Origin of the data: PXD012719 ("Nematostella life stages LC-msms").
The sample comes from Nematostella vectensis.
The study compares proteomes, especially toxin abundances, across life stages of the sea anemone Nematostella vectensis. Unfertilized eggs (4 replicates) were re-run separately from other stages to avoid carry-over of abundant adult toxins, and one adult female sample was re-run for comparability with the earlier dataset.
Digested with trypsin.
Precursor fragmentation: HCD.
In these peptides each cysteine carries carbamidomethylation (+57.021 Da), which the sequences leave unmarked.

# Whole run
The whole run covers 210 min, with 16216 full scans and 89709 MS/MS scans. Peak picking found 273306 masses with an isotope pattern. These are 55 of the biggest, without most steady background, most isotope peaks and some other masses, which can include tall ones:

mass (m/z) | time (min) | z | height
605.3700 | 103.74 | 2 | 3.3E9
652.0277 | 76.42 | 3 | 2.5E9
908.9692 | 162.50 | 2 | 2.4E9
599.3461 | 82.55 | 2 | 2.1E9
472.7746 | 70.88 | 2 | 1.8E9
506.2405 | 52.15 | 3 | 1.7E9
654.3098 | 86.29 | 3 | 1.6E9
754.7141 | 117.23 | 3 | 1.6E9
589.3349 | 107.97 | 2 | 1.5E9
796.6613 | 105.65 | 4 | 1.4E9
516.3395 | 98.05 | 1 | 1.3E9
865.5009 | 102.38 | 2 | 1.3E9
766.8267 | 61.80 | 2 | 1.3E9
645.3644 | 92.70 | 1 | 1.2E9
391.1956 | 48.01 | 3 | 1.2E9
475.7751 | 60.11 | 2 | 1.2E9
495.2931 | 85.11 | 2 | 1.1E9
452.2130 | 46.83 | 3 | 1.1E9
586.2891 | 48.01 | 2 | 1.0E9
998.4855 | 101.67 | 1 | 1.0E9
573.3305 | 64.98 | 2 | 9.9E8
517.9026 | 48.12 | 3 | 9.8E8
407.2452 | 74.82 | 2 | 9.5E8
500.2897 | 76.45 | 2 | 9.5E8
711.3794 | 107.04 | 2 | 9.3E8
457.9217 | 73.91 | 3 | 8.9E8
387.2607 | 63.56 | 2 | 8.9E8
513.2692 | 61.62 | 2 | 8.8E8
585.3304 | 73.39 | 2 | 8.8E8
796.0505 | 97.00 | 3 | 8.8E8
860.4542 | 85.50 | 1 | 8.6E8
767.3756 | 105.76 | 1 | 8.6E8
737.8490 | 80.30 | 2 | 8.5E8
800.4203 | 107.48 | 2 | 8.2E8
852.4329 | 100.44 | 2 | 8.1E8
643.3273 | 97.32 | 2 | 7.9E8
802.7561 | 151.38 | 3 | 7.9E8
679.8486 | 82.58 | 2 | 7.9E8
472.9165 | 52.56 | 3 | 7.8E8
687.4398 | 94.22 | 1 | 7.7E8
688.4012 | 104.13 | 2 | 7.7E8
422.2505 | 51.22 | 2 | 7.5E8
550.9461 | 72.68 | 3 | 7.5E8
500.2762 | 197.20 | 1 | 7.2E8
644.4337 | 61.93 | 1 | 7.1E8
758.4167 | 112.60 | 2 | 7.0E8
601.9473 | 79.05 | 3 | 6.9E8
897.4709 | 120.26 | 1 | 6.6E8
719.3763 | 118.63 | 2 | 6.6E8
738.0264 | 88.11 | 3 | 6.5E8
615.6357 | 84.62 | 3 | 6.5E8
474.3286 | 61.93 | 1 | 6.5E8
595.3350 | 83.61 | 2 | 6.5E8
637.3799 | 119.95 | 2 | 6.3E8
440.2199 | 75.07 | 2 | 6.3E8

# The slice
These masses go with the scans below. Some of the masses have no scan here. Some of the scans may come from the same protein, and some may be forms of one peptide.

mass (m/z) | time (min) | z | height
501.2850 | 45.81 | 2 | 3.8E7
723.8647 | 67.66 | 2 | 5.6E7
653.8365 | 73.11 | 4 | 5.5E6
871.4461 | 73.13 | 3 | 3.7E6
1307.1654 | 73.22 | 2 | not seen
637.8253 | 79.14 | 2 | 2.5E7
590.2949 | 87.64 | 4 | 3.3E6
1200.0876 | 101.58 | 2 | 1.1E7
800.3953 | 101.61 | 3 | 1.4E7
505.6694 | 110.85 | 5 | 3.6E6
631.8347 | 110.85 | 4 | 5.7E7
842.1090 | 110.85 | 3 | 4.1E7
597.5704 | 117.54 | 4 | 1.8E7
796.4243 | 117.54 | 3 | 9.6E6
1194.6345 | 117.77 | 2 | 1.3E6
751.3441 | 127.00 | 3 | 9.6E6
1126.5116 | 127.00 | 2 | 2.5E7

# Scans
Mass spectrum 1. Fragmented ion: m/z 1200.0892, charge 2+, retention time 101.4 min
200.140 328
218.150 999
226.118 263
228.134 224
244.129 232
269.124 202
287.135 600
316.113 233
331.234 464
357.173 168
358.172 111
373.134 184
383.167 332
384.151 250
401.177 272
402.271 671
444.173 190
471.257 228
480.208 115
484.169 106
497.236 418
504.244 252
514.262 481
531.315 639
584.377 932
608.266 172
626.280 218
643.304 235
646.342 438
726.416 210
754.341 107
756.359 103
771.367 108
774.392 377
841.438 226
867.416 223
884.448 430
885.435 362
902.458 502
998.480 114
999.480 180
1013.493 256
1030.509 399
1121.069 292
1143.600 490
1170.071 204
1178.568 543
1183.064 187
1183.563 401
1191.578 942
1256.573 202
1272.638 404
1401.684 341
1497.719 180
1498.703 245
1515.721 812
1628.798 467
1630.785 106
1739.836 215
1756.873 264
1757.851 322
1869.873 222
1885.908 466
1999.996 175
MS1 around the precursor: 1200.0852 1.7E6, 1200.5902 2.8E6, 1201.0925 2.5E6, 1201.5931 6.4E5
Fragment ions:
y2 +AK: 218.150
y3 +I: 331.234
y4 +A: 402.271
y5 +E: 531.315
y6 +D: 646.342
y7 +Q: 774.392
y8 +Q: 902.458
y9 +Q: 1030.509
y10 +L: 1143.600
y11 +E: 1272.638
y12 +E: 1401.684
y13 +N: 1515.721
y14 +L: 1628.798
y15 +Q: 1756.873
y16 +E: 1885.908
y19^2+ +KNI: 1121.069
b2 +(+43.01)-DK: 287.135
b3 +N: 401.177
b4 +I: 514.262
b5 +E: 643.304
b6 +Q: 771.367
b7 +L: 884.448
b8 +N: 998.480
b10 +EE: 1256.573
b12 +LQ: 1497.719
y2-H2O: 200.140
y8-NH3: 885.435
y9-NH3: 1013.493
y13-NH3: 1498.703
y15-NH3: 1739.836
b2-H2O: 269.124
b3-H2O: 383.167
b3-NH3: 384.151
b4-NH3: 497.236
b5-NH3: 626.280
b6-NH3: 754.341
b7-NH3: 867.416
precursor-NH3^2+: 1191.578
internal-NI: 228.134
internal-DEA: 316.113
internal-NIE: 357.173
internal-NEE: 373.134
internal-QDEA: 444.173
Possible peptides:
#1 (+43.01)-DKNIEQLNEELQQQDEAIAK | 0.90
Source protein: Myosin motor domain-containing protein (NEMVEDRAFT_v1g60683, A7RUF8)

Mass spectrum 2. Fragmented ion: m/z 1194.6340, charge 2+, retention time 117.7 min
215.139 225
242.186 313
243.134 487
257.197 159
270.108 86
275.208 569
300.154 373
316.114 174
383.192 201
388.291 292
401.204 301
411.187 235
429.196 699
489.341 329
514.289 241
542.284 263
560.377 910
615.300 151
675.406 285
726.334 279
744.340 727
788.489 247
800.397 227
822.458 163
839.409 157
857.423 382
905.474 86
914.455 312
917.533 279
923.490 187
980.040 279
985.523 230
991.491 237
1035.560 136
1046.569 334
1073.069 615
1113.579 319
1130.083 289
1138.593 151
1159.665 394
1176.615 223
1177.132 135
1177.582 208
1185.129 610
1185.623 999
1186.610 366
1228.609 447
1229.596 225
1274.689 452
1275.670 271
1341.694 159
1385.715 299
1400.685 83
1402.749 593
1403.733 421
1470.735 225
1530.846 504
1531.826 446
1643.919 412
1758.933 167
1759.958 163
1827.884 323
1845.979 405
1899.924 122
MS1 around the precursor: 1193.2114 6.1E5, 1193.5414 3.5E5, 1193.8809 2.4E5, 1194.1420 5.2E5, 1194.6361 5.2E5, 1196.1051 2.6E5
Fragment ions:
y2 +KK: 275.208
y3 +L: 388.291
y4 +T: 489.341
y5 +A: 560.377
y6 +D: 675.406
y7 +L: 788.489
y8 +E: 917.533
y9 +E: 1046.569
y10 +I: 1159.665
y11 +D: 1274.689
y12 +Q: 1402.749
y13 +K: 1530.846
y14 +L: 1643.919
y14^2+: 822.458
y15 +D: 1758.933
y16 +S: 1845.979
y16^2+: 923.490
y17^2+ +I: 980.040
y19^2+ +GE: 1073.069
b2 +LE: 243.134
b3 +G: 300.154
b4 +E: 429.196
b5 +I: 542.284
b7 +SD: 744.340
b8 +L: 857.423
b9 +K: 985.523
b10 +Q: 1113.579
b11 +D: 1228.609
b12 +I: 1341.694
b13 +E: 1470.735
b14^2+ +E: 800.397
b16 +LD: 1827.884
b16^2+: 914.455
y2-H2O: 257.197
y12-NH3: 1385.715
y18-H2O^2+: 1035.560
b4-H2O: 411.187
b7-H2O: 726.334
b8-H2O: 839.409
b18-H2O^2+: 991.491
a2: 215.139
a4: 401.204
a5: 514.289
precursor-H2O^2+: 1185.129
precursor-NH3^2+: 1185.623
internal-LK: 242.186
internal-EGE: 316.114
Possible peptides:
#1 LEGEISDLKQDIEELDATLKK isolated at M+1 | 0.99
Source protein: Myosin motor domain-containing protein (NEMVEDRAFT_v1g60683, A7RUF8)

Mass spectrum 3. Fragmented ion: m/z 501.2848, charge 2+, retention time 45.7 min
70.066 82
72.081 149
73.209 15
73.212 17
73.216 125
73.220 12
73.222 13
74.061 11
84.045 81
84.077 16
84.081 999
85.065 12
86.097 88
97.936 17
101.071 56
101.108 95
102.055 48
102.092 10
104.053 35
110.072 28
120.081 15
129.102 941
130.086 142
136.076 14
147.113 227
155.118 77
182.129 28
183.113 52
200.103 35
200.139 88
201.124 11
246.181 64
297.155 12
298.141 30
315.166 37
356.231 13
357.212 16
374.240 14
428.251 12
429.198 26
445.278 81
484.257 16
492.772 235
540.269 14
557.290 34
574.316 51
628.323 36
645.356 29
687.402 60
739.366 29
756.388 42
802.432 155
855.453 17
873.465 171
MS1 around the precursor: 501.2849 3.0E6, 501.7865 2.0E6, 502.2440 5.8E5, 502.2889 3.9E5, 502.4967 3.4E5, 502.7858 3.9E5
Fragment ions:
y1 +K: 147.113
y2 +V: 246.181
y3 +Q: 374.240
y4 +A: 445.278
y5 +E: 574.316
y6 +L: 687.402
y7 +D: 802.432
y8 +A: 873.465
b2 +KA: 200.139
b3 +D: 315.166
b4 +L: 428.251
b5 +E: 557.290
b6 +A: 628.323
b7 +Q: 756.388
b8 +V: 855.453
y1-H2O: 129.102
y1-NH3: 130.086
y3-H2O: 356.231
y3-NH3: 357.212
b2-H2O: 182.129
b2-NH3: 183.113
b3-H2O: 297.155
b3-NH3: 298.141
b5-NH3: 540.269
b7-NH3: 739.366
a1: 101.108
precursor-NH3^2+: 492.772
internal-AQ: 200.103
internal-ADLE: 429.198
immonium V: 72.081
immonium E-H2O: 84.045
immonium K-NH3: 84.081
immonium L/I: 86.097
immonium Q: 101.071
immonium E: 102.055
Possible peptides:
#1 KADLEAQVK | 0.99
Source protein: Myosin motor domain-containing protein (NEMVEDRAFT_v1g60683, A7RUF8)

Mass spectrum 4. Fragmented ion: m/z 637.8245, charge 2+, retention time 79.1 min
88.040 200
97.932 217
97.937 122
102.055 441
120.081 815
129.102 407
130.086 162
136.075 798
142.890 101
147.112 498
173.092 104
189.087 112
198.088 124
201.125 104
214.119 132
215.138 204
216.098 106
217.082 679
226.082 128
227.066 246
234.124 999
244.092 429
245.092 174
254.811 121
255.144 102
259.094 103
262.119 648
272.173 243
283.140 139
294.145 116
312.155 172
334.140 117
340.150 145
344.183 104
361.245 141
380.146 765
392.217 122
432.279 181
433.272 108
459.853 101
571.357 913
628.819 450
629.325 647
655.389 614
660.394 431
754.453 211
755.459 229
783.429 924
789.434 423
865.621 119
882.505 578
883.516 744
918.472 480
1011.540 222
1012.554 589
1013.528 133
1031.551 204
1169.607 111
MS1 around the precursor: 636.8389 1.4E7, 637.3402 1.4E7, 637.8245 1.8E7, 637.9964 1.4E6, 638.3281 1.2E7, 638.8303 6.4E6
Fragment ions:
y1 +K: 147.112
y3 +TL: 361.245
y4 +A: 432.279
y6 +LD: 660.394
y7 +E: 789.434
y8 +E: 918.472
y9 +I: 1031.551
b2 +QD: 244.092
y1-H2O: 129.102
y1-NH3: 130.086
b2-H2O: 226.082
b2-NH3: 227.066
b3-NH3: 340.150
a2: 216.098
precursor-H2O^2+: 628.819
precursor-NH3^2+: 629.325
immonium D: 88.040
immonium E: 102.055
Possible peptides:
#1 QDIEELDATLK | 0.90
Source protein: Myosin motor domain-containing protein (NEMVEDRAFT_v1g60683, A7RUF8)

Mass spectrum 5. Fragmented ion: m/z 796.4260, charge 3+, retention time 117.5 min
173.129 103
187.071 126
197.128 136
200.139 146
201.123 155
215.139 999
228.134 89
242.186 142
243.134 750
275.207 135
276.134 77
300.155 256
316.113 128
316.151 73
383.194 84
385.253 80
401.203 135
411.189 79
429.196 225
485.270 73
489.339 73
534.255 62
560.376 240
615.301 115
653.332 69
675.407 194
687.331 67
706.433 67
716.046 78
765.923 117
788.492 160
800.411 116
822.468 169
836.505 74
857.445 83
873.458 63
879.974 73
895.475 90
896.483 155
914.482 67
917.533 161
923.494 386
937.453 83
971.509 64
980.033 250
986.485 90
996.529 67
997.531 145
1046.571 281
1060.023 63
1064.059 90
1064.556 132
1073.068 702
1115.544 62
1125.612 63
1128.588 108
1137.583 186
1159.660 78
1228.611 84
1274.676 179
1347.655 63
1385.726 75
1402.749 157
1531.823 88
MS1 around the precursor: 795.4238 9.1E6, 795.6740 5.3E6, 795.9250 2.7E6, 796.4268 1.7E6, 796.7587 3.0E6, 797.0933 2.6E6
Fragment ions:
y2 +KK: 275.207
y4 +TL: 489.339
y5 +A: 560.376
y6 +D: 675.407
y7 +L: 788.492
y8 +E: 917.533
y9 +E: 1046.571
y10 +I: 1159.660
y11 +D: 1274.676
y12 +Q: 1402.749
y13^2+ +K: 765.923
y14^2+ +L: 822.468
y15^2+ +D: 879.974
y16^2+ +S: 923.494
y17^2+ +I: 980.033
y19^2+ +GE: 1073.068
y20^2+ +E: 1137.583
b2 +LE: 243.134
b3 +G: 300.155
b4 +E: 429.196
b11: 1228.611
y12-NH3: 1385.726
y16-H2O^2+: 914.482
y17-NH3^2+: 971.509
y19-H2O^2+: 1064.059
y19-NH3^2+: 1064.556
y20-H2O^2+: 1128.588
b4-H2O: 411.189
a2: 215.139
a4: 401.203
internal-IS-CO: 173.129
internal-EG: 187.071
internal-IS: 201.123
internal-LK: 242.186
internal-EGE: 316.113
internal-ISD: 316.151
internal-DLKQ: 485.270
Possible peptides:
#1 LEGEISDLKQDIEELDATLKK | 0.99
Source protein: Myosin motor domain-containing protein (NEMVEDRAFT_v1g60683, A7RUF8)

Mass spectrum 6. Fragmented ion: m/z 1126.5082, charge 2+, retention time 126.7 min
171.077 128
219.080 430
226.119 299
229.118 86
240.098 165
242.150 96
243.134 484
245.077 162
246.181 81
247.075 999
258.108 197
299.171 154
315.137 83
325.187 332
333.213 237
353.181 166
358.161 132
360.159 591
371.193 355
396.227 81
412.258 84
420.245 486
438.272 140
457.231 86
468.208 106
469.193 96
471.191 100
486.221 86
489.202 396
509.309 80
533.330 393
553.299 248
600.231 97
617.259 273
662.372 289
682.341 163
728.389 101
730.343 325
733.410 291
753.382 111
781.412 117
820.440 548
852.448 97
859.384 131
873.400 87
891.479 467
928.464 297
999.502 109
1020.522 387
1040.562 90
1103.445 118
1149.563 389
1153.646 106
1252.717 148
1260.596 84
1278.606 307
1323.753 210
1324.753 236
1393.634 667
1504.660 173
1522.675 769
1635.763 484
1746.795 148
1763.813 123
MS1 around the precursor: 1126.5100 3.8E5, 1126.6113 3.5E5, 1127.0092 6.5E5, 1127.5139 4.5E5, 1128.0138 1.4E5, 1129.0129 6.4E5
Fragment ions:
y2 +VK: 246.181
y3 +S: 333.213
y4 +S: 420.245
y5 +L: 533.330
y6 +E: 662.372
y7 +A: 733.410
y8 +S: 820.440
y9 +A: 891.479
y10 +E: 1020.522
y11 +E: 1149.563
y12 +E: 1278.606
y13 +D: 1393.634
y14 +E: 1522.675
y15 +L: 1635.763
y16 +Q: 1763.813
b2 +DM: 247.075
b3 +L: 360.159
b4 +E: 489.202
b5 +Q: 617.259
b6 +L: 730.343
b7 +E: 859.384
y12-H2O: 1260.596
y14-H2O: 1504.660
y16-NH3: 1746.795
y16-H2O^2+: 873.400
b4-H2O: 471.191
b5-NH3: 600.231
a2: 219.080
internal-EQ-H2O: 240.098
internal-QL: 242.150
internal-LE: 243.134
internal-ED: 245.077
internal-EQ: 258.108
internal-LEQ-H2O: 353.181
internal-LED: 358.161
internal-LEQ: 371.193
internal-QLED: 486.221
Possible peptides:
#1 DMLEQLEDEEEASAELSSVK | 0.99
Source protein: Myosin motor domain-containing protein (NEMVEDRAFT_v1g60683, A7RUF8)

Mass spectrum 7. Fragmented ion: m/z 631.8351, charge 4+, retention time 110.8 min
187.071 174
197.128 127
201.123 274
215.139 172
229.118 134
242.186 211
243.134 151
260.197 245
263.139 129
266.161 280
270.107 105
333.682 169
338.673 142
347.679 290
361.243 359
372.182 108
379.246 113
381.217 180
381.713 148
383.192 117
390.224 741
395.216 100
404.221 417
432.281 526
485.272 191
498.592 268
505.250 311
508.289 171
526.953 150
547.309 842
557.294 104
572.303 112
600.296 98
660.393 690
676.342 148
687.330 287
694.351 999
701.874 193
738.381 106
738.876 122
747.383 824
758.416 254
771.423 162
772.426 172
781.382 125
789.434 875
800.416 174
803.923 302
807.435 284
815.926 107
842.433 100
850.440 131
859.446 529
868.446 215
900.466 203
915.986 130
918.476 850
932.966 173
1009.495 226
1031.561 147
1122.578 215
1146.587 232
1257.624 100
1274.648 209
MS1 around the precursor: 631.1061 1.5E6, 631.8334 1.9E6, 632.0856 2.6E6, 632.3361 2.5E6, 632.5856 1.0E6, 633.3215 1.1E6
Compared with scan 4, the neutral mass is about 1249.68 Da heavier. Recurring here: scan 4's y3, y4, y6, y7, y8 and y9.
Fragment ions:
y2 +LK: 260.197
y3 +T: 361.243
y4 +A: 432.281
y5 +D: 547.309
y6 +L: 660.393
y7 +E: 789.434
y7^2+: 395.216
y8 +E: 918.476
y9 +I: 1031.561
y10 +D: 1146.587
y11 +Q: 1274.648
y12^2+ +K: 701.874
y13^2+ +L: 758.416
y14^2+ +D: 815.926
y15^2+ +S: 859.446
y16^2+ +I: 915.986
b2 +HK: 266.161
b3 +L: 379.246
b4 +E: 508.289
b6 +GE: 694.351
b6^2+: 347.679
b7 +I: 807.435
b7^2+: 404.221
b9 +SD: 1009.495
b9^2+: 505.250
b10 +L: 1122.578
b13^2+ +KQD: 747.383
b13^3+: 498.592
b14^2+ +I: 803.923
b15^2+ +E: 868.446
b16^2+ +E: 932.966
y2-H2O: 242.186
y7-H2O: 771.423
y8-H2O: 900.466
y11-NH3: 1257.624
y15-H2O^2+: 850.440
b6-H2O: 676.342
b6-H2O^2+: 338.673
b13-H2O^2+: 738.381
b13-NH3^2+: 738.876
internal-EG: 187.071
internal-TL-H2O: 197.128
internal-IS: 201.123
internal-TL: 215.139
internal-DL: 229.118
internal-LE: 243.134
internal-DLKQ: 485.272
Possible peptides:
#1 HKLEGEISDLKQDIEELDATLK | 0.99
Source protein: Myosin motor domain-containing protein (NEMVEDRAFT_v1g60683, A7RUF8)

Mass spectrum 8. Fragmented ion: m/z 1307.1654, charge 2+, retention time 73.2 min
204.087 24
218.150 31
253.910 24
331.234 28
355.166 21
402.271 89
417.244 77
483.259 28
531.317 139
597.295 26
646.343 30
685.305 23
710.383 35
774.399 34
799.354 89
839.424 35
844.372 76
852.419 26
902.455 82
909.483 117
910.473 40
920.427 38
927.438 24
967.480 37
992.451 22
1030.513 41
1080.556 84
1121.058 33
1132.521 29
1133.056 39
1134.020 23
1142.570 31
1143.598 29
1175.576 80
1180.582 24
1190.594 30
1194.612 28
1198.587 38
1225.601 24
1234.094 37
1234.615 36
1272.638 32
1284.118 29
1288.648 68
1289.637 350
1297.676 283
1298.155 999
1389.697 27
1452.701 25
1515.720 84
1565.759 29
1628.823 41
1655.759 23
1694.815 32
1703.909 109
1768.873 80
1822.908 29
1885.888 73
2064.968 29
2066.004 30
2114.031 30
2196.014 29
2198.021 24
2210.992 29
Fragment ions:
y2 +AK: 218.150
y3 +I: 331.234
y4 +A: 402.271
y5 +E: 531.317
y6 +D: 646.343
y7 +Q: 774.399
y8 +Q: 902.455
y9 +Q: 1030.513
y10 +L: 1143.598
y11 +E: 1272.638
y13 +NE: 1515.720
y14 +L: 1628.823
y16 +EQ: 1885.888
y19^2+ +KNI: 1121.058
b3-NH3: 355.166
b4-NH3: 483.259
b5-NH3: 597.295
b6-NH3: 710.383
b7-NH3: 839.424
b8-NH3: 967.480
b9-NH3: 1080.556
b10-NH3: 1194.612
b12-NH3: 1452.701
b13-NH3: 1565.759
b17-NH3: 2064.968
precursor-NH3^2+: 1298.155
Possible peptides:
#1 QKDKNIEQLNEELQQQDEAIAK isolated at M+1 | 0.35
#2 QKDKN(+0.98)IEQLNEELQQQDEAIAK | 0.30
#3 Q(+0.98)KDKNIEQLNEELQQQDEAIAK | 0.30
The extra dalton could be deamidation or an isotope peak.
Source protein: Myosin motor domain-containing protein (NEMVEDRAFT_v1g60683, A7RUF8)

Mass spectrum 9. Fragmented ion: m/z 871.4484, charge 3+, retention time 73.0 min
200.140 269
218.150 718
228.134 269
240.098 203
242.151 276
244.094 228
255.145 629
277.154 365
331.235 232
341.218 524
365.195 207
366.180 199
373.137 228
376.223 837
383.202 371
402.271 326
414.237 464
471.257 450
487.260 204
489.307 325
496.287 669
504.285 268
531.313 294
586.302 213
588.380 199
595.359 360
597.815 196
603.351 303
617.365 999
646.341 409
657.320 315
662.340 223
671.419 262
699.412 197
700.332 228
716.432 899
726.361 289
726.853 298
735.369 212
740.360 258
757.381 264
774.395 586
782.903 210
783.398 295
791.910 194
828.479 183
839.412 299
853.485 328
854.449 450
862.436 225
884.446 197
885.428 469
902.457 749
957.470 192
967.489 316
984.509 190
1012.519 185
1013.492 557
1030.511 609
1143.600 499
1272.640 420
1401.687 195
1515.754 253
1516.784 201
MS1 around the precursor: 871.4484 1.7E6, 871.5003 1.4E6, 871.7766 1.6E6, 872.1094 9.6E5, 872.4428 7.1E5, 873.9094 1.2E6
Relative to scan 1, this peptide measures about 213.16 Da heavier. Recurring here: scan 1's y5, y6, y7, y8, y9, y10, y11 and y12. Moved by the same mass: that scan's b6 to 984.509 (b8 here).
Fragment ions:
y2 +AK: 218.150
y3 +I: 331.235
y4 +A: 402.271
y5 +E: 531.313
y6 +D: 646.341
y7 +Q: 774.395
y8 +Q: 902.457
y9 +Q: 1030.511
y10 +L: 1143.600
y11 +E: 1272.640
y12 +E: 1401.687
b8: 984.509
b12^2+: 735.369
b13^2+ +L: 791.910
y2-H2O: 200.140
y7-NH3: 757.381
y8-H2O: 884.446
y8-NH3: 885.428
y9-NH3: 1013.492
b8-NH3: 967.489
b10-NH3^2+: 597.815
b12-H2O^2+: 726.361
b12-NH3^2+: 726.853
b13-H2O^2+: 782.903
b13-NH3^2+: 783.398
internal-NI: 228.134
internal-QL: 242.151
internal-NE: 244.094
internal-NEE: 373.137
internal-DKNI: 471.257
Possible peptides:
#1 QKDKNIEQLNEELQQQDEAIAK | 0.99
Source protein: Myosin motor domain-containing protein (NEMVEDRAFT_v1g60683, A7RUF8)

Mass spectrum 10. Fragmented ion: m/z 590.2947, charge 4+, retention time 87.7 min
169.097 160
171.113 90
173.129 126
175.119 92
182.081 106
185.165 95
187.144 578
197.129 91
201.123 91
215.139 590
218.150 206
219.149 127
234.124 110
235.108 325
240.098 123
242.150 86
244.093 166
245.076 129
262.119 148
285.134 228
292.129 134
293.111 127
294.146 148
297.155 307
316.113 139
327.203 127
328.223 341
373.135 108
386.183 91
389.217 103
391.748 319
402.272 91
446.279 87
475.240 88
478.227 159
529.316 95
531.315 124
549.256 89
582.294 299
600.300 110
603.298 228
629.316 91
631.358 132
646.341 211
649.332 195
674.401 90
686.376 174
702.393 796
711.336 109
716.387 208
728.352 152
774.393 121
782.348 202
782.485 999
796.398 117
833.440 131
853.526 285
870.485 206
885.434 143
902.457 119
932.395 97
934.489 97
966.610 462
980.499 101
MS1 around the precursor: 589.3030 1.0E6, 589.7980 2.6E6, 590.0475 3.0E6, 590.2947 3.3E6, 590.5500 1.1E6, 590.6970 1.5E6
Fragment ions:
y2 +AK: 218.150
y4 +AI: 402.272
y5 +E: 531.315
y6 +D: 646.341
y7 +Q: 774.393
y8 +Q: 902.457
b5: 600.300
b6 +Q: 728.352
y2-NH3: 201.123
y6-NH3: 629.316
y8-NH3: 885.434
b5-H2O: 582.294
b6-NH3: 711.336
Possible peptides:
#1 DKNIEQLN(+0.98)EELQQQDEAIAK isolated at M+1 | 0.45
#2 DKNIEQLNEELQQQDEAIAK isolated at M+2 | 0.25
#3 DKNIEQLNEELQ(+0.98)QQDEAIAK isolated at M+1 | 0.10
The extra dalton could be deamidation or an isotope peak.
Source protein: Myosin motor domain-containing protein (NEMVEDRAFT_v1g60683, A7RUF8)

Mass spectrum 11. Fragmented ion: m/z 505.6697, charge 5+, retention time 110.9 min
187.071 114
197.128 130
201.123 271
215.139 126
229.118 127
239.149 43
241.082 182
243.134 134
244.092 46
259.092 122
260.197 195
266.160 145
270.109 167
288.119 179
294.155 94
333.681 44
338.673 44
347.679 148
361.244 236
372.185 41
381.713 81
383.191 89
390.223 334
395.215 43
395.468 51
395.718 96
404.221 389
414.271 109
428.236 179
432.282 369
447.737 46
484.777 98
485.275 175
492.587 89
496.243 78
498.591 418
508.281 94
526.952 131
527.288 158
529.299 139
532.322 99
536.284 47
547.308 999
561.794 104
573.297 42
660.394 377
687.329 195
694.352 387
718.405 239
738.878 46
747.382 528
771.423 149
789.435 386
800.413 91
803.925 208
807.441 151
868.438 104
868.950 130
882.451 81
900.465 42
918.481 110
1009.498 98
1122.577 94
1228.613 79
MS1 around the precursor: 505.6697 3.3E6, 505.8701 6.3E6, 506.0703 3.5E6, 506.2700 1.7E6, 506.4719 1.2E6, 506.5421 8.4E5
Same neutral mass as scan 7, in a different charge state and at about the same time. Recurring here: scan 7's b15^2+, y2, y3, y4, y5, y6, y7 and y8.
Fragment ions:
y2 +LK: 260.197
y3 +T: 361.244
y4 +A: 432.282
y5 +D: 547.308
y6 +L: 660.394
y7 +E: 789.435
y8 +E: 918.481
y15^3+: 573.297
b2 +HK: 266.160
b6: 694.352
b6^2+: 347.679
b7 +I: 807.441
b7^2+: 404.221
b8^2+ +S: 447.737
b9 +D: 1009.498
b10 +L: 1122.577
b10^2+: 561.794
b13^2+ +KQD: 747.382
b13^3+: 498.591
b14^2+ +I: 803.925
b14^3+: 536.284
b15^2+ +E: 868.438
y4-H2O: 414.271
y5-H2O: 529.299
y7-H2O: 771.423
y8-H2O: 900.465
b6-H2O^2+: 338.673
b9-H2O^2+: 496.243
b13-NH3^2+: 738.878
internal-EG: 187.071
internal-TL-H2O: 197.128
internal-IS: 201.123
internal-TL: 215.139
internal-DL: 229.118
internal-EE-H2O: 241.082
internal-LE: 243.134
internal-QD: 244.092
internal-EE: 259.092
internal-DAT-H2O: 270.109
internal-DAT: 288.119
internal-KQD: 372.185
internal-DLKQ: 485.275
Possible peptides:
#1 HKLEGEISDLKQDIEELDATLK | 0.99
Source protein: Myosin motor domain-containing protein (NEMVEDRAFT_v1g60683, A7RUF8)

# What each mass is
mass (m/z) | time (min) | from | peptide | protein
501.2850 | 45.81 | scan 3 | KADLEAQVK | Myosin motor domain-containing protein (A7RUF8)
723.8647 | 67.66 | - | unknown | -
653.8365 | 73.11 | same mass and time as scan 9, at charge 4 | QKDKNIEQLNEELQQQDEAIAK | Myosin motor domain-containing protein (A7RUF8)
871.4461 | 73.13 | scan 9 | QKDKNIEQLNEELQQQDEAIAK | Myosin motor domain-containing protein (A7RUF8)
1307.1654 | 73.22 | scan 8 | QKDKNIEQLNEELQQQDEAIAK isolated at M+1 (uncertain) | Myosin motor domain-containing protein (A7RUF8)
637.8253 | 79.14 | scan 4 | QDIEELDATLK | Myosin motor domain-containing protein (A7RUF8)
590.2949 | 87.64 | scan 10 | DKNIEQLN(+0.98)EELQQQDEAIAK isolated at M+1 (uncertain) | Myosin motor domain-containing protein (A7RUF8)
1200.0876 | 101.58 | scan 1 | (+43.01)-DKNIEQLNEELQQQDEAIAK | Myosin motor domain-containing protein (A7RUF8)
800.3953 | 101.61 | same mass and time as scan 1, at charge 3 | (+43.01)-DKNIEQLNEELQQQDEAIAK | Myosin motor domain-containing protein (A7RUF8)
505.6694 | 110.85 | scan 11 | HKLEGEISDLKQDIEELDATLK | Myosin motor domain-containing protein (A7RUF8)
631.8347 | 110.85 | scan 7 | HKLEGEISDLKQDIEELDATLK | Myosin motor domain-containing protein (A7RUF8)
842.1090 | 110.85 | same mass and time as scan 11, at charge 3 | HKLEGEISDLKQDIEELDATLK | Myosin motor domain-containing protein (A7RUF8)
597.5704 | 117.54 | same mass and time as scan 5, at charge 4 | LEGEISDLKQDIEELDATLKK | Myosin motor domain-containing protein (A7RUF8)
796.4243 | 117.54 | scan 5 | LEGEISDLKQDIEELDATLKK | Myosin motor domain-containing protein (A7RUF8)
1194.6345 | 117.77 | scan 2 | LEGEISDLKQDIEELDATLKK isolated at M+1 | Myosin motor domain-containing protein (A7RUF8)
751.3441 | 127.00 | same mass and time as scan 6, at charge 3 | DMLEQLEDEEEASAELSSVK | Myosin motor domain-containing protein (A7RUF8)
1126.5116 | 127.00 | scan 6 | DMLEQLEDEEEASAELSSVK | Myosin motor domain-containing protein (A7RUF8)

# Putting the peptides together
- Scans 1, 2, 3, 4, 5, 6, 7, 8, 9, 10 and 11: 7 peptides of Myosin motor domain-containing protein (NEMVEDRAFT_v1g60683, A7RUF8). These scans cover residues 194-245 and 252-273 of its 513 residues.